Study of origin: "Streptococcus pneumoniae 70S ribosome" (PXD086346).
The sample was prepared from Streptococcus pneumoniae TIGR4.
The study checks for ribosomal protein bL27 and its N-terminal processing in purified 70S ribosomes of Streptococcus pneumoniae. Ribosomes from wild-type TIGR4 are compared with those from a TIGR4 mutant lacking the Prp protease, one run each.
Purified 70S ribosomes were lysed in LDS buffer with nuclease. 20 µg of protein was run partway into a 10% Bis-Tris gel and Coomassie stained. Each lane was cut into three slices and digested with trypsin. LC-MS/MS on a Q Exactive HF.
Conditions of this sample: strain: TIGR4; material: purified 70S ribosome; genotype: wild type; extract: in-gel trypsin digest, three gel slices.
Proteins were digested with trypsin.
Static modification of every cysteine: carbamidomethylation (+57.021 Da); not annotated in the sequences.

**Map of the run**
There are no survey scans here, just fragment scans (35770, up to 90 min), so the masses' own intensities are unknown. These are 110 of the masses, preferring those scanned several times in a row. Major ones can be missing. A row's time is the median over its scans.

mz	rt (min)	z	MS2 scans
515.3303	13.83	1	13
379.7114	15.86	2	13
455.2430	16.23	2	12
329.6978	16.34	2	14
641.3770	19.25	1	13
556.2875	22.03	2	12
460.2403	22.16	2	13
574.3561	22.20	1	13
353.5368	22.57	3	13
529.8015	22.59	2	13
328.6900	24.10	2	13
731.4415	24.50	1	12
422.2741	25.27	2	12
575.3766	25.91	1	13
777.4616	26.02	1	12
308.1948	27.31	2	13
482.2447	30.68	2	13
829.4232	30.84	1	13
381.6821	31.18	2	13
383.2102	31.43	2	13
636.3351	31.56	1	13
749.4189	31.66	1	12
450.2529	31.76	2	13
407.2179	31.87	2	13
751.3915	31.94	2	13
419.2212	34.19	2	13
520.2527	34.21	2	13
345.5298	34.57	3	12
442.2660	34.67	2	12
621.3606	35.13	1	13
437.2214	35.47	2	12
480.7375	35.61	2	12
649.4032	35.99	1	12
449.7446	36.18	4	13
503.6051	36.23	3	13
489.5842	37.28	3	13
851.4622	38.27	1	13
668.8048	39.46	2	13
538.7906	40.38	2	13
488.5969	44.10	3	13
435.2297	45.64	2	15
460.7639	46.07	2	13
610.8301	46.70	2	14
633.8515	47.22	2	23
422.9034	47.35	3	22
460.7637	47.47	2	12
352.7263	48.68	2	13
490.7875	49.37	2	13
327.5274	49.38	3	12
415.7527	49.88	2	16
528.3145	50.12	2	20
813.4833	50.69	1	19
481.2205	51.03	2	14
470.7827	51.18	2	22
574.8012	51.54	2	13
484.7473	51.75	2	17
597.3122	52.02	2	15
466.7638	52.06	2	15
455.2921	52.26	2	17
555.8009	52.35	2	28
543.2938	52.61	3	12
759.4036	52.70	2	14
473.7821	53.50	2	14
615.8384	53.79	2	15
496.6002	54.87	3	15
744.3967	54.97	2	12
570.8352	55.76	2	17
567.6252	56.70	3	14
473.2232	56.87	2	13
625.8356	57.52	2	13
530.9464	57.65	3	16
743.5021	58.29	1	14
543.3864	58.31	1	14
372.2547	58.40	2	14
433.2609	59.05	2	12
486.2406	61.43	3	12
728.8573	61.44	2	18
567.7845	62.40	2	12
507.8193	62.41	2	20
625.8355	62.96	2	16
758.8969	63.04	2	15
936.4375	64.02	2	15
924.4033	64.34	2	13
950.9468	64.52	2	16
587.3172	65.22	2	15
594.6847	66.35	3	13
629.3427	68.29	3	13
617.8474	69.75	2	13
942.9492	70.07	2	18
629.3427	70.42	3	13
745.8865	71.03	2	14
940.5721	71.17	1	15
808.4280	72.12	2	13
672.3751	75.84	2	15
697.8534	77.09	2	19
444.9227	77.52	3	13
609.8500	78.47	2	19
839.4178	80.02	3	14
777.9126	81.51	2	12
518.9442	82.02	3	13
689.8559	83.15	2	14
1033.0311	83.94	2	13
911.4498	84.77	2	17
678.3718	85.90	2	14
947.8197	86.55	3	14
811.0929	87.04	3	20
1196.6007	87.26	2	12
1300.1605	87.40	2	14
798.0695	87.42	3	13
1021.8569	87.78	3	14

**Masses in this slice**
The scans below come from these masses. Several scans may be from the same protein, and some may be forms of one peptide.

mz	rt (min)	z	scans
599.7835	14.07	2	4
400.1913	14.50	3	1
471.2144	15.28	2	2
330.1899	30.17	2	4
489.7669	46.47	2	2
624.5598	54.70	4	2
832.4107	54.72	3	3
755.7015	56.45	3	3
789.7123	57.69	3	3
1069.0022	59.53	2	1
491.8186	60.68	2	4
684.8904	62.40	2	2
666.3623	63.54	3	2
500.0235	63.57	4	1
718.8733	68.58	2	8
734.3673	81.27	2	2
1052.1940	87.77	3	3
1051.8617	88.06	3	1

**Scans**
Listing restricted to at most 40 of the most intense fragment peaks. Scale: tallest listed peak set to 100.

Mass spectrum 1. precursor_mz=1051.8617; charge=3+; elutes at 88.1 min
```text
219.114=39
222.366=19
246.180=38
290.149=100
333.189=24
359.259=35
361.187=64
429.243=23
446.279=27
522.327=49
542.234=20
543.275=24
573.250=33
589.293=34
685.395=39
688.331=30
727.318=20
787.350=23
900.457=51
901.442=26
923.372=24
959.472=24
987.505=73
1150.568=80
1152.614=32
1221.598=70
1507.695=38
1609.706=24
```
Call: AAFALDVDGVSDVITATGTQAYSSQYYIVK - 90%
Protein: Foldase protein PrsA (prsA, Q97R51)
Interpreted peaks:
```text
219.114=39 = unassigned
222.366=19 = unassigned
246.180=38 = y2
290.149=100 = b3
333.189=24 = a4
359.259=35 = y3
361.187=64 = b4
429.243=23 = unassigned
446.279=27 = unassigned
522.327=49 = y4
542.234=20 = unassigned
543.275=24 = unassigned
573.250=33 = unassigned
589.293=34 = b6
685.395=39 = y5
688.331=30 = unassigned
727.318=20 = unassigned
787.350=23 = unassigned
900.457=51 = unassigned
901.442=26 = unassigned
923.372=24 = unassigned
959.472=24 = b10
987.505=73 = y8
1150.568=80 = y9
1152.614=32 = unassigned
1221.598=70 = y10
1507.695=38 = unassigned
1609.706=24 = unassigned
```

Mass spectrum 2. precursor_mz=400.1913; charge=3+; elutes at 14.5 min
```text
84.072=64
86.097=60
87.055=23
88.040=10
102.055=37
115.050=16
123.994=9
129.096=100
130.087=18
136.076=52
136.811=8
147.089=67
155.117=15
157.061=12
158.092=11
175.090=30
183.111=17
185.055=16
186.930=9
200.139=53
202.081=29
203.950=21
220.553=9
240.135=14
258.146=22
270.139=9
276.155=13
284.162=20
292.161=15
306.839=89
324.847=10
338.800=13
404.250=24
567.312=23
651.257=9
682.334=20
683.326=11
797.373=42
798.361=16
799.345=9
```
Call: SSNIDDYKEK - 99%
Protein: Foldase protein PrsA (prsA, Q97R51)
Interpreted peaks:
```text
84.072=64 = unassigned
86.097=60 = immonium L/I
87.055=23 = immonium N
88.040=10 = immonium D
102.055=37 = immonium E
115.050=16 = unassigned
123.994=9 = unassigned
129.096=100 = unassigned
130.087=18 = y1-17
136.076=52 = immonium Y
136.811=8 = unassigned
147.089=67 = unassigned
155.117=15 = unassigned
157.061=12 = b2-18
158.092=11 = unassigned
175.090=30 = unassigned
183.111=17 = unassigned
185.055=16 = unassigned
186.930=9 = unassigned
200.139=53 = unassigned
202.081=29 = unassigned
203.950=21 = unassigned
220.553=9 = unassigned
240.135=14 = unassigned
258.146=22 = y2-18
270.139=9 = unassigned
276.155=13 = y2
284.162=20 = y4^2+
292.161=15 = unassigned
306.839=89 = unassigned
324.847=10 = unassigned
338.800=13 = unassigned
404.250=24 = y3
567.312=23 = y4
651.257=9 = unassigned
682.334=20 = y5
683.326=11 = unassigned
797.373=42 = y6
798.361=16 = unassigned
799.345=9 = unassigned
```

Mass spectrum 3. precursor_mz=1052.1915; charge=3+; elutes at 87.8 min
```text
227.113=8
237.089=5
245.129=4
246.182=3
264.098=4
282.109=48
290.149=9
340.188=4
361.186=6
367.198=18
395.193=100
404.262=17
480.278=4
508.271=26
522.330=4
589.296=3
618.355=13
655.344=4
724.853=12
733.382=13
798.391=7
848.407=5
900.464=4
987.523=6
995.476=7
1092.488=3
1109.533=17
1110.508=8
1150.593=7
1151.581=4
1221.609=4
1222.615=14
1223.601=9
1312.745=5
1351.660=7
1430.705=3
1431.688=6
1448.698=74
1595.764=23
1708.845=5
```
Call: AAFALDVDGVSDVITATGTQAYSSQYYIVK with an M+1 precursor - 85%
Protein: Foldase protein PrsA (prsA, Q97R51)
Interpreted peaks:
```text
227.113=8 = unassigned
237.089=5 = unassigned
245.129=4 = unassigned
246.182=3 = y2
264.098=4 = unassigned
282.109=48 = unassigned
290.149=9 = b3
340.188=4 = unassigned
361.186=6 = b4
367.198=18 = unassigned
395.193=100 = unassigned
404.262=17 = unassigned
480.278=4 = unassigned
508.271=26 = unassigned
522.330=4 = y4
589.296=3 = b6
618.355=13 = unassigned
655.344=4 = unassigned
724.853=12 = unassigned
733.382=13 = unassigned
798.391=7 = unassigned
848.407=5 = unassigned
900.464=4 = unassigned
987.523=6 = y8
995.476=7 = unassigned
1092.488=3 = unassigned
1109.533=17 = unassigned
1110.508=8 = unassigned
1150.593=7 = y9
1151.581=4 = unassigned
1221.609=4 = y10
1222.615=14 = y10 iso1
1223.601=9 = unassigned
1312.745=5 = unassigned
1351.660=7 = unassigned
1430.705=3 = unassigned
1431.688=6 = unassigned
1448.698=74 = unassigned
1595.764=23 = unassigned
1708.845=5 = unassigned
```

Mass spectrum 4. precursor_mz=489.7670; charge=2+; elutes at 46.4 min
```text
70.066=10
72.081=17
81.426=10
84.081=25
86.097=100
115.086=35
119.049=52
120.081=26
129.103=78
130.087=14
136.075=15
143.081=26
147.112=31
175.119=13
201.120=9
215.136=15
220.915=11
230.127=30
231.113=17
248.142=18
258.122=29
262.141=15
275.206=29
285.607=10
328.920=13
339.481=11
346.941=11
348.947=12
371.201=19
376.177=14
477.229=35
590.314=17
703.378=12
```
Call: QFILTNDK - 99%
Protein: CBS domain protein (SP_1963, A0A0H2URP2)
Interpreted peaks:
```text
70.066=10 = unassigned
72.081=17 = unassigned
81.426=10 = unassigned
84.081=25 = immonium K-17
86.097=100 = immonium L/I
115.086=35 = unassigned
119.049=52 = unassigned
120.081=26 = immonium F
129.103=78 = y1-18
130.087=14 = y1-17
136.075=15 = unassigned
143.081=26 = unassigned
147.112=31 = y1
175.119=13 = unassigned
201.120=9 = unassigned
215.136=15 = internal LT
220.915=11 = unassigned
230.127=30 = unassigned
231.113=17 = unassigned
248.142=18 = a2
258.122=29 = b2-18
262.141=15 = y2
275.206=29 = unassigned
285.607=10 = unassigned
328.920=13 = unassigned
339.481=11 = unassigned
346.941=11 = unassigned
348.947=12 = unassigned
371.201=19 = b3-18
376.177=14 = y3
477.229=35 = y4
590.314=17 = y5
703.378=12 = unassigned
```

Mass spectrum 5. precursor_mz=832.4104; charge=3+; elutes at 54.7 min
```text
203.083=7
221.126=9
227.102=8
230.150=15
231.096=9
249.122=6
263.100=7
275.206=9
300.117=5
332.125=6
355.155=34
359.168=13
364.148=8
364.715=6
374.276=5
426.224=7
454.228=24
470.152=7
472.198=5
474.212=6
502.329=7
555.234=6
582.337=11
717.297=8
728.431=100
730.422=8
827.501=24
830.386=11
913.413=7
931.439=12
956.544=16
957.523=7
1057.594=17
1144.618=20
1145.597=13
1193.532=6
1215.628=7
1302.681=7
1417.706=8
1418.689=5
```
Call: TKEN[+0.9840]GGEITFDSASTEVPEQVKK - 95%
Protein: Foldase protein PrsA (prsA, Q97R51)
Interpreted peaks:
```text
203.083=7 = unassigned
221.126=9 = internal TF-28
227.102=8 = internal PE
230.150=15 = b2
231.096=9 = internal TE
249.122=6 = internal TF
263.100=7 = internal FD
275.206=9 = y2
300.117=5 = unassigned
332.125=6 = unassigned
355.155=34 = unassigned
359.168=13 = unassigned
364.148=8 = internal TFD
364.715=6 = y6^2+
374.276=5 = y3
426.224=7 = unassigned
454.228=24 = internal VPEQ
470.152=7 = unassigned
472.198=5 = unassigned
474.212=6 = b4
502.329=7 = y4
555.234=6 = unassigned
582.337=11 = unassigned
717.297=8 = b7
728.431=100 = y6
730.422=8 = unassigned
827.501=24 = y7
830.386=11 = b8
913.413=7 = b9-18
931.439=12 = b9
956.544=16 = y8
957.523=7 = unassigned
1057.594=17 = y9
1144.618=20 = y10
1145.597=13 = unassigned
1193.532=6 = b11
1215.628=7 = unassigned
1302.681=7 = y12
1417.706=8 = y13
1418.689=5 = unassigned
```

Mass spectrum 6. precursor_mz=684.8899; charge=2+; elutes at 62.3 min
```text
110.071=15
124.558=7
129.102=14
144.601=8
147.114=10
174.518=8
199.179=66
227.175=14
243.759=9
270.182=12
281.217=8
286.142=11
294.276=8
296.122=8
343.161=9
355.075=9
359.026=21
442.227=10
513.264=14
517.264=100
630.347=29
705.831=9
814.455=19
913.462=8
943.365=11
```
Call: LIGDGVAIIPSEGK - 90%
Protein: PTS system sucrose-specific EIIBCA component (SP_0577, A0A0H2UP00)
Interpreted peaks:
```text
110.071=15 = unassigned
124.558=7 = unassigned
129.102=14 = y1-18
144.601=8 = unassigned
147.114=10 = y1
174.518=8 = unassigned
199.179=66 = a2
227.175=14 = b2
243.759=9 = unassigned
270.182=12 = unassigned
281.217=8 = unassigned
286.142=11 = internal IGD
294.276=8 = unassigned
296.122=8 = unassigned
343.161=9 = internal IGDG
355.075=9 = unassigned
359.026=21 = unassigned
442.227=10 = unassigned
513.264=14 = unassigned
517.264=100 = y5
630.347=29 = y6
705.831=9 = unassigned
814.455=19 = y8
913.462=8 = unassigned
943.365=11 = unassigned
```

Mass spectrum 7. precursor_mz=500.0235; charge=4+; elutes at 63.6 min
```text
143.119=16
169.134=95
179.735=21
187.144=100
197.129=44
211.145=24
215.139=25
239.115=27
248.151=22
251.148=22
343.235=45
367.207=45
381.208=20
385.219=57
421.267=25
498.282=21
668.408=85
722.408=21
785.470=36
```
Call: IPVYDGDKDNVIGIIHTK - 60%
Protein: CBS domain protein (SP_1963, A0A0H2URP2), if the peptide is right
Interpreted peaks:
```text
143.119=16 = unassigned
169.134=95 = unassigned
179.735=21 = unassigned
187.144=100 = unassigned
197.129=44 = unassigned
211.145=24 = b2
215.139=25 = unassigned
239.115=27 = unassigned
248.151=22 = unassigned
251.148=22 = unassigned
343.235=45 = unassigned
367.207=45 = y3-18
381.208=20 = unassigned
385.219=57 = y3
421.267=25 = unassigned
498.282=21 = unassigned
668.408=85 = y6
722.408=21 = unassigned
785.470=36 = unassigned
```

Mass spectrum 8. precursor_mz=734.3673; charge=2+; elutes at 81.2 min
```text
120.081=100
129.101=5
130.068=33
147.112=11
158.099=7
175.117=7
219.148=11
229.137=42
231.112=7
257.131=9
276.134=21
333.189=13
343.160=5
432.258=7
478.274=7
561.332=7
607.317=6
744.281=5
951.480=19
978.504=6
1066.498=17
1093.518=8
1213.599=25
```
Call: AGFVDGFDNIVWK - 99%
Protein: CBS domain protein (SP_1963, A0A0H2URP2)
Interpreted peaks:
```text
120.081=100 = immonium F
129.101=5 = y1-18
130.068=33 = unassigned
147.112=11 = y1
158.099=7 = unassigned
175.117=7 = unassigned
219.148=11 = unassigned
229.137=42 = unassigned
231.112=7 = unassigned
257.131=9 = unassigned
276.134=21 = b3
333.189=13 = y2
343.160=5 = internal DNI
432.258=7 = y3
478.274=7 = unassigned
561.332=7 = unassigned
607.317=6 = unassigned
744.281=5 = unassigned
951.480=19 = unassigned
978.504=6 = y8
1066.498=17 = unassigned
1093.518=8 = y9
1213.599=25 = unassigned
```

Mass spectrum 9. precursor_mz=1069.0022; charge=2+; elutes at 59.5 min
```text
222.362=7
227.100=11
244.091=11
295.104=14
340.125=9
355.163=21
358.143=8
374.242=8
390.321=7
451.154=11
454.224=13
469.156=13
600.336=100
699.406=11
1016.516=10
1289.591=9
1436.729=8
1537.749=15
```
Call: ENGGEITFDSASTEVPEQVK - 90%
Protein: Foldase protein PrsA (prsA, Q97R51)
Interpreted peaks:
```text
222.362=7 = unassigned
227.100=11 = unassigned
244.091=11 = b2
295.104=14 = unassigned
340.125=9 = b4-18
355.163=21 = internal PEQ
358.143=8 = b4
374.242=8 = y3
390.321=7 = unassigned
451.154=11 = unassigned
454.224=13 = unassigned
469.156=13 = unassigned
600.336=100 = y5
699.406=11 = y6
1016.516=10 = y9
1289.591=9 = unassigned
1436.729=8 = unassigned
1537.749=15 = y14
```

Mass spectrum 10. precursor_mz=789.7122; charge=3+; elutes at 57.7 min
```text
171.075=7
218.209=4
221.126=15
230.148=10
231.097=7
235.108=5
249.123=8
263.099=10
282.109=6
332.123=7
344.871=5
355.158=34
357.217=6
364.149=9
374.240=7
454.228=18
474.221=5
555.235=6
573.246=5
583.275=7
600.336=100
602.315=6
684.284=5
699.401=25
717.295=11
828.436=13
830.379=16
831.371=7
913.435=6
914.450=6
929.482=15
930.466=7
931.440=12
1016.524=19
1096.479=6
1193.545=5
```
Compared with scan 5, the neutral mass is about 128.09 Da lighter. Shared peaks include that scan's b2, b4, b7, b8, b9 and b11. Shifted by that mass: that scan's y4 to 374.240 (y3 here), y6 to 600.336 (y5 here), y7 to 699.401 (y6 here), y8 to 828.436 (y7 here), y9 to 929.482 (y8 here).
Call: TKEN[+0.9840]GGEITFDSASTEVPEQVK - 95%
Protein: Foldase protein PrsA (prsA, Q97R51)
Interpreted peaks:
```text
171.075=7 = unassigned
218.209=4 = unassigned
221.126=15 = internal TF-28
230.148=10 = b2
231.097=7 = internal TE
235.108=5 = unassigned
249.123=8 = internal TF
263.099=10 = unassigned
282.109=6 = unassigned
332.123=7 = unassigned
344.871=5 = unassigned
355.158=34 = internal PEQ
357.217=6 = y3-17
364.149=9 = internal TFD
374.240=7 = y3
454.228=18 = internal VPEQ
474.221=5 = b4
555.235=6 = unassigned
573.246=5 = unassigned
583.275=7 = unassigned
600.336=100 = y5
602.315=6 = unassigned
684.284=5 = unassigned
699.401=25 = y6
717.295=11 = b7
828.436=13 = y7
830.379=16 = b8
831.371=7 = unassigned
913.435=6 = b9-18
914.450=6 = unassigned
929.482=15 = y8
930.466=7 = unassigned
931.440=12 = b9
1016.524=19 = y9
1096.479=6 = unassigned
1193.545=5 = b11
```

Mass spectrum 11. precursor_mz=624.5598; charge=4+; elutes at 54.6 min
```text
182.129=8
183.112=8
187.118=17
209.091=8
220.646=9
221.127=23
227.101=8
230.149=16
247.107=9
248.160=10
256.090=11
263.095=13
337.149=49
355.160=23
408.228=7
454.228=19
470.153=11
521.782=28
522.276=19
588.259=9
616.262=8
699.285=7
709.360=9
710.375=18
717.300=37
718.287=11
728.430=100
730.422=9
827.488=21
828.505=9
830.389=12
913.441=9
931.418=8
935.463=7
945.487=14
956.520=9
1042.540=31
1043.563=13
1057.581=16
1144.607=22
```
The same neutral mass as scan 5, at another charge and at about the same time. Recurring here: that scan's b2, b7, b8, b9, y6, y7, y9 and y10.
Call: TKEN[+0.9840]GGEITFDSASTEVPEQVKK - 85%
Protein: Foldase protein PrsA (prsA, Q97R51)
Interpreted peaks:
```text
182.129=8 = unassigned
183.112=8 = unassigned
187.118=17 = unassigned
209.091=8 = internal PE-18
220.646=9 = unassigned
221.127=23 = unassigned
227.101=8 = internal PE
230.149=16 = b2
247.107=9 = unassigned
248.160=10 = unassigned
256.090=11 = unassigned
263.095=13 = unassigned
337.149=49 = internal PEQ-18
355.160=23 = internal PEQ
408.228=7 = unassigned
454.228=19 = internal VPEQ
470.153=11 = unassigned
521.782=28 = unassigned
522.276=19 = y14^3+
588.259=9 = b6
616.262=8 = unassigned
699.285=7 = b7-18
709.360=9 = y13^2+
710.375=18 = unassigned
717.300=37 = b7
718.287=11 = unassigned
728.430=100 = y6
730.422=9 = unassigned
827.488=21 = y7
828.505=9 = unassigned
830.389=12 = b8
913.441=9 = b9-18
931.418=8 = b9
935.463=7 = unassigned
945.487=14 = y17-18^2+
956.520=9 = y8
1042.540=31 = unassigned
1043.563=13 = unassigned
1057.581=16 = y9
1144.607=22 = y10
```

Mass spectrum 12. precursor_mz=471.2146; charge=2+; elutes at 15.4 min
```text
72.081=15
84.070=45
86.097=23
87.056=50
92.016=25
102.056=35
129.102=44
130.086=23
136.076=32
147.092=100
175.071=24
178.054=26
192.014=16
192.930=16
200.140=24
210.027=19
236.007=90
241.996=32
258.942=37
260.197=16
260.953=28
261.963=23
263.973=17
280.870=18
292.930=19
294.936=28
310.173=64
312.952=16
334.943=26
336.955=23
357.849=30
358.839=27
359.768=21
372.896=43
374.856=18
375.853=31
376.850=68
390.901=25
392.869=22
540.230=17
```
Call: SSNIDDYK - 90%
Protein: Foldase protein PrsA (prsA, Q97R51)
Interpreted peaks:
```text
72.081=15 = unassigned
84.070=45 = unassigned
86.097=23 = immonium L/I
87.056=50 = immonium N
92.016=25 = unassigned
102.056=35 = unassigned
129.102=44 = y1-18
130.086=23 = y1-17
136.076=32 = immonium Y
147.092=100 = unassigned
175.071=24 = b2
178.054=26 = unassigned
192.014=16 = unassigned
192.930=16 = unassigned
200.140=24 = unassigned
210.027=19 = unassigned
236.007=90 = unassigned
241.996=32 = unassigned
258.942=37 = unassigned
260.197=16 = unassigned
260.953=28 = unassigned
261.963=23 = unassigned
263.973=17 = unassigned
280.870=18 = unassigned
292.930=19 = unassigned
294.936=28 = unassigned
310.173=64 = y2
312.952=16 = unassigned
334.943=26 = unassigned
336.955=23 = unassigned
357.849=30 = unassigned
358.839=27 = unassigned
359.768=21 = unassigned
372.896=43 = unassigned
374.856=18 = unassigned
375.853=31 = unassigned
376.850=68 = unassigned
390.901=25 = unassigned
392.869=22 = unassigned
540.230=17 = y4
```

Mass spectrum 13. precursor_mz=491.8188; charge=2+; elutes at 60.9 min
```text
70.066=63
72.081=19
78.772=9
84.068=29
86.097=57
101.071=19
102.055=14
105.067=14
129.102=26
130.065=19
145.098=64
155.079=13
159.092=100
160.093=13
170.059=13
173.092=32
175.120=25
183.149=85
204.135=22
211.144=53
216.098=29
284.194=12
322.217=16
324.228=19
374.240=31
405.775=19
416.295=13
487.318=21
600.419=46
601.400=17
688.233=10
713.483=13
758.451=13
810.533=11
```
Call: TAPIIIGIGK - 99%
Protein: CBS domain protein (SP_1963, A0A0H2URP2)
Interpreted peaks:
```text
70.066=63 = immonium P
72.081=19 = unassigned
78.772=9 = unassigned
84.068=29 = unassigned
86.097=57 = immonium L/I
101.071=19 = unassigned
102.055=14 = unassigned
105.067=14 = unassigned
129.102=26 = y1-18
130.065=19 = unassigned
145.098=64 = a2
155.079=13 = b2-18
159.092=100 = unassigned
160.093=13 = unassigned
170.059=13 = unassigned
173.092=32 = b2
175.120=25 = unassigned
183.149=85 = internal PI-28
204.135=22 = y2
211.144=53 = internal PI
216.098=29 = unassigned
284.194=12 = internal IIG
322.217=16 = unassigned
324.228=19 = internal PII
374.240=31 = y4
405.775=19 = y8^2+
416.295=13 = unassigned
487.318=21 = y5
600.419=46 = y6
601.400=17 = unassigned
688.233=10 = unassigned
713.483=13 = y7
758.451=13 = unassigned
810.533=11 = y8
```

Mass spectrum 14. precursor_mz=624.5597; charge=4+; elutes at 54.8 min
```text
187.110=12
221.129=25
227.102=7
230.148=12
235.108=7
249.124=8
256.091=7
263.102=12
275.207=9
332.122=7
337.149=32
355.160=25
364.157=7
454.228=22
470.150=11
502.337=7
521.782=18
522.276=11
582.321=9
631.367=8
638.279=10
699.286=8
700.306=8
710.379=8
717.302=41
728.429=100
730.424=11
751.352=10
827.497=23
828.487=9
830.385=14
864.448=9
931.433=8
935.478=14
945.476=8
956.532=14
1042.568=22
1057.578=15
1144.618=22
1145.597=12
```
Same neutral mass as scan 5, in a different charge state and at about the same time. Recurring here: scan 5's b9, y2, y4, y6, y7, y8, y9 and y10.
Call: TKEN[+0.9840]GGEITFDSASTEVPEQVKK - 90%
Protein: Foldase protein PrsA (prsA, Q97R51)
Interpreted peaks:
```text
187.110=12 = unassigned
221.129=25 = internal TF-28
227.102=7 = internal PE
230.148=12 = b2
235.108=7 = internal FD-28
249.124=8 = internal TF
256.091=7 = unassigned
263.102=12 = internal FD
275.207=9 = y2
332.122=7 = unassigned
337.149=32 = internal PEQ-18
355.160=25 = internal PEQ
364.157=7 = unassigned
454.228=22 = internal VPEQ
470.150=11 = unassigned
502.337=7 = y4
521.782=18 = unassigned
522.276=11 = unassigned
582.321=9 = internal PEQVK
631.367=8 = y5
638.279=10 = unassigned
699.286=8 = b7-18
700.306=8 = unassigned
710.379=8 = unassigned
717.302=41 = b7
728.429=100 = y6
730.424=11 = unassigned
751.352=10 = unassigned
827.497=23 = y7
828.487=9 = unassigned
830.385=14 = b8
864.448=9 = unassigned
931.433=8 = b9
935.478=14 = unassigned
945.476=8 = y17-18^2+
956.532=14 = y8
1042.568=22 = unassigned
1057.578=15 = y9
1144.618=22 = y10
1145.597=12 = unassigned
```

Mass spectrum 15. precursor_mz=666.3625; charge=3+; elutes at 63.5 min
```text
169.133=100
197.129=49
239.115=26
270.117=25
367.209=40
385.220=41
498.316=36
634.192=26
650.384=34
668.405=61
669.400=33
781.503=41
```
Call: IPVYDGDKDNVIGIIHTK - 60%
Protein: CBS domain protein (SP_1963, A0A0H2URP2), if the peptide is right
Interpreted peaks:
```text
169.133=100 = unassigned
197.129=49 = unassigned
239.115=26 = unassigned
270.117=25 = unassigned
367.209=40 = y3-18
385.220=41 = y3
498.316=36 = unassigned
634.192=26 = unassigned
650.384=34 = unassigned
668.405=61 = y6
669.400=33 = unassigned
781.503=41 = y7
```

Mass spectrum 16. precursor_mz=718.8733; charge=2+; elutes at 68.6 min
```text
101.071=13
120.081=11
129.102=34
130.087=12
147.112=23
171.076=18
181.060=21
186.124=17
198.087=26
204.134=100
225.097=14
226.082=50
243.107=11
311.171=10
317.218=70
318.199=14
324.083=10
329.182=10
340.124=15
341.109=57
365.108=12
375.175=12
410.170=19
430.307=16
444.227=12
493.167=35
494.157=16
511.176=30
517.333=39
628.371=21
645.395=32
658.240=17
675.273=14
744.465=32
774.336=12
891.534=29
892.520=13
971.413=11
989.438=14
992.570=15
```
Call: QNDSTFVQSIIGK - 99%
Protein: Foldase protein PrsA (prsA, Q97R51)
Interpreted peaks:
```text
101.071=13 = a1
120.081=11 = immonium F
129.102=34 = y1-18
130.087=12 = y1-17
147.112=23 = y1
171.076=18 = unassigned
181.060=21 = unassigned
186.124=17 = y2-18
198.087=26 = unassigned
204.134=100 = y2
225.097=14 = b2-18
226.082=50 = b2-17
243.107=11 = b2
311.171=10 = internal QSI-18
317.218=70 = y3
318.199=14 = unassigned
324.083=10 = unassigned
329.182=10 = internal QSI
340.124=15 = b3-18
341.109=57 = b3-17
365.108=12 = unassigned
375.175=12 = unassigned
410.170=19 = unassigned
430.307=16 = y4
444.227=12 = unassigned
493.167=35 = unassigned
494.157=16 = unassigned
511.176=30 = unassigned
517.333=39 = y5
628.371=21 = y6-17
645.395=32 = y6
658.240=17 = unassigned
675.273=14 = b6-18
744.465=32 = y7
774.336=12 = b7-18
891.534=29 = y8
892.520=13 = unassigned
971.413=11 = unassigned
989.438=14 = b9-18
992.570=15 = y9
```

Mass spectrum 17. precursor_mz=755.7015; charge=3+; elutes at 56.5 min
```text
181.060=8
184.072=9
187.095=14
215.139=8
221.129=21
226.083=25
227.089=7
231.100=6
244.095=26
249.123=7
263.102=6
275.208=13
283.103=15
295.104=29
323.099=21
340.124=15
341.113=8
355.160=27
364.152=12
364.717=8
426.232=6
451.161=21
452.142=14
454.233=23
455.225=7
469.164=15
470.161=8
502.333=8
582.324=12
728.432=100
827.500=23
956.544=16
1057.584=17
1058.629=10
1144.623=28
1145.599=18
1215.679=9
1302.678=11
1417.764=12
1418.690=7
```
Compared with scan 9, this peptide measures about 128.09 Da heavier. Shared peaks include that scan's b2. Shifted by that mass: that scan's y3 to 502.333 (y4 here), y5 to 728.432 (y6 here), y6 to 827.500 (y7 here), y9 to 1144.623 (y10 here).
Call: ENGGEITFDSASTEVPEQVKK - 99%
Protein: Foldase protein PrsA (prsA, Q97R51)
Interpreted peaks:
```text
181.060=8 = unassigned
184.072=9 = unassigned
187.095=14 = unassigned
215.139=8 = internal IT
221.129=21 = internal TF-28
226.083=25 = b2-18
227.089=7 = unassigned
231.100=6 = internal TE
244.095=26 = b2
249.123=7 = internal TF
263.102=6 = internal FD
275.208=13 = y2
283.103=15 = b3-18
295.104=29 = unassigned
323.099=21 = unassigned
340.124=15 = b4-18
341.113=8 = b4-17
355.160=27 = internal PEQ
364.152=12 = internal TFD
364.717=8 = y6^2+
426.232=6 = unassigned
451.161=21 = unassigned
452.142=14 = unassigned
454.233=23 = internal VPEQ
455.225=7 = unassigned
469.164=15 = b5-18
470.161=8 = b5-17
502.333=8 = y4
582.324=12 = internal PEQVK
728.432=100 = y6
827.500=23 = y7
956.544=16 = y8
1057.584=17 = y9
1058.629=10 = unassigned
1144.623=28 = y10
1145.599=18 = unassigned
1215.679=9 = y11
1302.678=11 = y12
1417.764=12 = unassigned
1418.690=7 = unassigned
```

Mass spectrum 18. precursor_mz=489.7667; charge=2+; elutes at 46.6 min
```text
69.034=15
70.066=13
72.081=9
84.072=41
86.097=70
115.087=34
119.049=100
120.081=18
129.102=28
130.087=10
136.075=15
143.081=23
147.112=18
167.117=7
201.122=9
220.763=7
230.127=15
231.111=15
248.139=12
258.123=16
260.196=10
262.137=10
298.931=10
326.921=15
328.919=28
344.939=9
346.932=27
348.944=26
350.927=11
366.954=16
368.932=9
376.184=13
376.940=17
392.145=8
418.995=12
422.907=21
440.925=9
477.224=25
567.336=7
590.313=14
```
The same precursor as scan 4 and at about the same time. Shared peaks include that scan's y1, y2, y3, y4 and y5.
Call: QFILTNDK - 99%
Protein: CBS domain protein (SP_1963, A0A0H2URP2)
Interpreted peaks:
```text
69.034=15 = unassigned
70.066=13 = unassigned
72.081=9 = unassigned
84.072=41 = unassigned
86.097=70 = immonium L/I
115.087=34 = unassigned
119.049=100 = unassigned
120.081=18 = immonium F
129.102=28 = y1-18
130.087=10 = y1-17
136.075=15 = unassigned
143.081=23 = unassigned
147.112=18 = y1
167.117=7 = unassigned
201.122=9 = unassigned
220.763=7 = unassigned
230.127=15 = unassigned
231.111=15 = unassigned
248.139=12 = a2
258.123=16 = b2-18
260.196=10 = unassigned
262.137=10 = y2
298.931=10 = unassigned
326.921=15 = unassigned
328.919=28 = unassigned
344.939=9 = unassigned
346.932=27 = unassigned
348.944=26 = unassigned
350.927=11 = unassigned
366.954=16 = unassigned
368.932=9 = unassigned
376.184=13 = y3
376.940=17 = unassigned
392.145=8 = unassigned
418.995=12 = unassigned
422.907=21 = unassigned
440.925=9 = unassigned
477.224=25 = y4
567.336=7 = unassigned
590.313=14 = y5
```

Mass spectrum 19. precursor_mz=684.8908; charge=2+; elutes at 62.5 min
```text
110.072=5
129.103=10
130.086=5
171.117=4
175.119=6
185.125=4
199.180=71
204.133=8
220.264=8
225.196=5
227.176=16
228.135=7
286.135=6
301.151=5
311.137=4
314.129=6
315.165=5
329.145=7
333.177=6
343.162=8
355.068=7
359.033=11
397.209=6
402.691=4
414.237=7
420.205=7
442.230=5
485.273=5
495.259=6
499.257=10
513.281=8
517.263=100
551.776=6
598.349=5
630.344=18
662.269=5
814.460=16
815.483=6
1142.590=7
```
Same precursor as scan 6 and at about the same time. Recurring here: scan 6's b2, y5, y6 and y8.
Call: LIGDGVAIIPSEGK - 99%
Protein: PTS system sucrose-specific EIIBCA component (SP_0577, A0A0H2UP00)
Interpreted peaks:
```text
110.072=5 = unassigned
129.103=10 = y1-18
130.086=5 = y1-17
171.117=4 = unassigned
175.119=6 = unassigned
185.125=4 = unassigned
199.180=71 = a2
204.133=8 = y2
220.264=8 = unassigned
225.196=5 = unassigned
227.176=16 = b2
228.135=7 = internal GVA
286.135=6 = unassigned
301.151=5 = unassigned
311.137=4 = unassigned
314.129=6 = unassigned
315.165=5 = y3-18
329.145=7 = internal GDGV
333.177=6 = y3
343.162=8 = internal IGDG
355.068=7 = unassigned
359.033=11 = unassigned
397.209=6 = unassigned
402.691=4 = unassigned
414.237=7 = unassigned
420.205=7 = y4
442.230=5 = unassigned
485.273=5 = unassigned
495.259=6 = unassigned
499.257=10 = y5-18
513.281=8 = unassigned
517.263=100 = y5
551.776=6 = unassigned
598.349=5 = unassigned
630.344=18 = y6
662.269=5 = unassigned
814.460=16 = y8
815.483=6 = unassigned
1142.590=7 = y12
```

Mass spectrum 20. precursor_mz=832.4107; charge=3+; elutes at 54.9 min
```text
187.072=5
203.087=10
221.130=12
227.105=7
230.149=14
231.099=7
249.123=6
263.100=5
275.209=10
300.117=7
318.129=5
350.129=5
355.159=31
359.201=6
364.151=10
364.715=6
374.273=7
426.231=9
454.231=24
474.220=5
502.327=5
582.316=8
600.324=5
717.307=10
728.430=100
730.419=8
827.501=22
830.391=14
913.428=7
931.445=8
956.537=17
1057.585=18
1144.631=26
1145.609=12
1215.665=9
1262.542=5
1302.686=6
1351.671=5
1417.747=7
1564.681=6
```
Same neutral mass as scan 11, at another charge and at about the same time. Recurring here: scan 11's b2, b7, b8, y6, y7, y8, y9 and y10.
Call: TKEN[+0.9840]GGEITFDSASTEVPEQVKK - 98%
Protein: Foldase protein PrsA (prsA, Q97R51)
Interpreted peaks:
```text
187.072=5 = internal GE
203.087=10 = unassigned
221.130=12 = internal TF-28
227.105=7 = unassigned
230.149=14 = b2
231.099=7 = internal TE
249.123=6 = internal TF
263.100=5 = unassigned
275.209=10 = y2
300.117=7 = internal STE-18
318.129=5 = internal STE
350.129=5 = unassigned
355.159=31 = internal PEQ
359.201=6 = unassigned
364.151=10 = internal TFD
364.715=6 = y6^2+
374.273=7 = y3
426.231=9 = unassigned
454.231=24 = internal VPEQ
474.220=5 = b4
502.327=5 = y4
582.316=8 = unassigned
600.324=5 = unassigned
717.307=10 = b7
728.430=100 = y6
730.419=8 = unassigned
827.501=22 = y7
830.391=14 = b8
913.428=7 = b9-18
931.445=8 = b9
956.537=17 = y8
1057.585=18 = y9
1144.631=26 = y10
1145.609=12 = unassigned
1215.665=9 = y11
1262.542=5 = b12-18
1302.686=6 = y12
1351.671=5 = unassigned
1417.747=7 = unassigned
1564.681=6 = unassigned
```

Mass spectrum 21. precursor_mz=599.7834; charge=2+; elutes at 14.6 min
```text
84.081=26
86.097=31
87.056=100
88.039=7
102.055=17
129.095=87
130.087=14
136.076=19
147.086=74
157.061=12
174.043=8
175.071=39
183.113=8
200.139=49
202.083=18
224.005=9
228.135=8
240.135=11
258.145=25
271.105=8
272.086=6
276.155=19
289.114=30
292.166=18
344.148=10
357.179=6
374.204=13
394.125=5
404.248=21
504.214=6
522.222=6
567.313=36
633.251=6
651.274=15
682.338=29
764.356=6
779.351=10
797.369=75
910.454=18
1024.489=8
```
The same neutral mass as scan 2, in a different charge state and at about the same time. Shared peaks include that scan's y2, y3, y4, y5 and y6.
Call: SSNIDDYKEK - 99%
Protein: Foldase protein PrsA (prsA, Q97R51)
Interpreted peaks:
```text
84.081=26 = immonium K-17
86.097=31 = immonium L/I
87.056=100 = immonium N
88.039=7 = immonium D
102.055=17 = immonium E
129.095=87 = unassigned
130.087=14 = y1-17
136.076=19 = immonium Y
147.086=74 = unassigned
157.061=12 = b2-18
174.043=8 = unassigned
175.071=39 = b2
183.113=8 = unassigned
200.139=49 = internal NI-28
202.083=18 = internal SN
224.005=9 = unassigned
228.135=8 = internal NI
240.135=11 = unassigned
258.145=25 = y2-18
271.105=8 = b3-18
272.086=6 = b3-17
276.155=19 = y2
289.114=30 = b3
292.166=18 = internal YK
344.148=10 = internal IDD
357.179=6 = unassigned
374.204=13 = unassigned
394.125=5 = internal DDY
404.248=21 = y3
504.214=6 = unassigned
522.222=6 = internal DDYK
567.313=36 = y4
633.251=6 = unassigned
651.274=15 = unassigned
682.338=29 = y5
764.356=6 = unassigned
779.351=10 = y6-18
797.369=75 = y6
910.454=18 = y7
1024.489=8 = y8
```

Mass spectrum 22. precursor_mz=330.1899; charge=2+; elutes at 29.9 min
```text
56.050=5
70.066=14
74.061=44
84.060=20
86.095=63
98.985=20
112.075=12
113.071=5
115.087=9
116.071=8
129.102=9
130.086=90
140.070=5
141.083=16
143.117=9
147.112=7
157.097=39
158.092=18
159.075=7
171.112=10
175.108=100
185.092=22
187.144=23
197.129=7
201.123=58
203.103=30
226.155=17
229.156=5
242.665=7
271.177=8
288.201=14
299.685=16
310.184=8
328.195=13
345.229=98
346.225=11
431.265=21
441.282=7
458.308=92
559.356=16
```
Call: no peptide assigned

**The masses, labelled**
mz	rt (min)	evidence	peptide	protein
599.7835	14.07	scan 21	SSNIDDYKEK	prsA
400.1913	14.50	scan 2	SSNIDDYKEK	prsA
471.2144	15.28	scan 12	SSNIDDYK	prsA
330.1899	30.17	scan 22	unlabelled	-
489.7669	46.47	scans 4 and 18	QFILTNDK	CBS domain protein (A0A0H2URP2)
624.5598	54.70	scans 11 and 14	TKEN[+0.9840]GGEITFDSASTEVPEQVKK	prsA
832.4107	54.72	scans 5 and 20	TKEN[+0.9840]GGEITFDSASTEVPEQVKK	prsA
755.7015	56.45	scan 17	ENGGEITFDSASTEVPEQVKK	prsA
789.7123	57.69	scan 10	TKEN[+0.9840]GGEITFDSASTEVPEQVK	prsA
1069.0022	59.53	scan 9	ENGGEITFDSASTEVPEQVK	prsA
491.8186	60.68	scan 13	TAPIIIGIGK	CBS domain protein (A0A0H2URP2)
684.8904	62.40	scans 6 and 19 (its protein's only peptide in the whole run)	LIGDGVAIIPSEGK	PTS system sucrose-specific EIIBCA component (A0A0H2UP00) (rests on one peptide)
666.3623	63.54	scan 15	IPVYDGDKDNVIGIIHTK (uncertain)	CBS domain protein (A0A0H2URP2), if the peptide is right
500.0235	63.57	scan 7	IPVYDGDKDNVIGIIHTK (uncertain)	CBS domain protein (A0A0H2URP2), if the peptide is right
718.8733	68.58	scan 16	QNDSTFVQSIIGK	prsA
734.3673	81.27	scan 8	AGFVDGFDNIVWK	CBS domain protein (A0A0H2URP2)
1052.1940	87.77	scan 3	AAFALDVDGVSDVITATGTQAYSSQYYIVK with an M+1 precursor	prsA
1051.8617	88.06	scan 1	AAFALDVDGVSDVITATGTQAYSSQYYIVK	prsA

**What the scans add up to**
- Scans 1, 2, 3, 5, 9, 10, 11, 12, 14, 16, 17, 20 and 21: 8 peptides of Foldase protein PrsA (prsA, Q97R51). These scans cover residues 186-238, 246-255 and 265-277 of its 313 residues.
- Scans 4, 8, 13 and 18: 3 peptides of CBS domain protein (SP_1963, A0A0H2URP2). These scans cover residues 141-150, 272-284 and 413-420 of its 443 residues. Scans 7 and 15 may belong here too.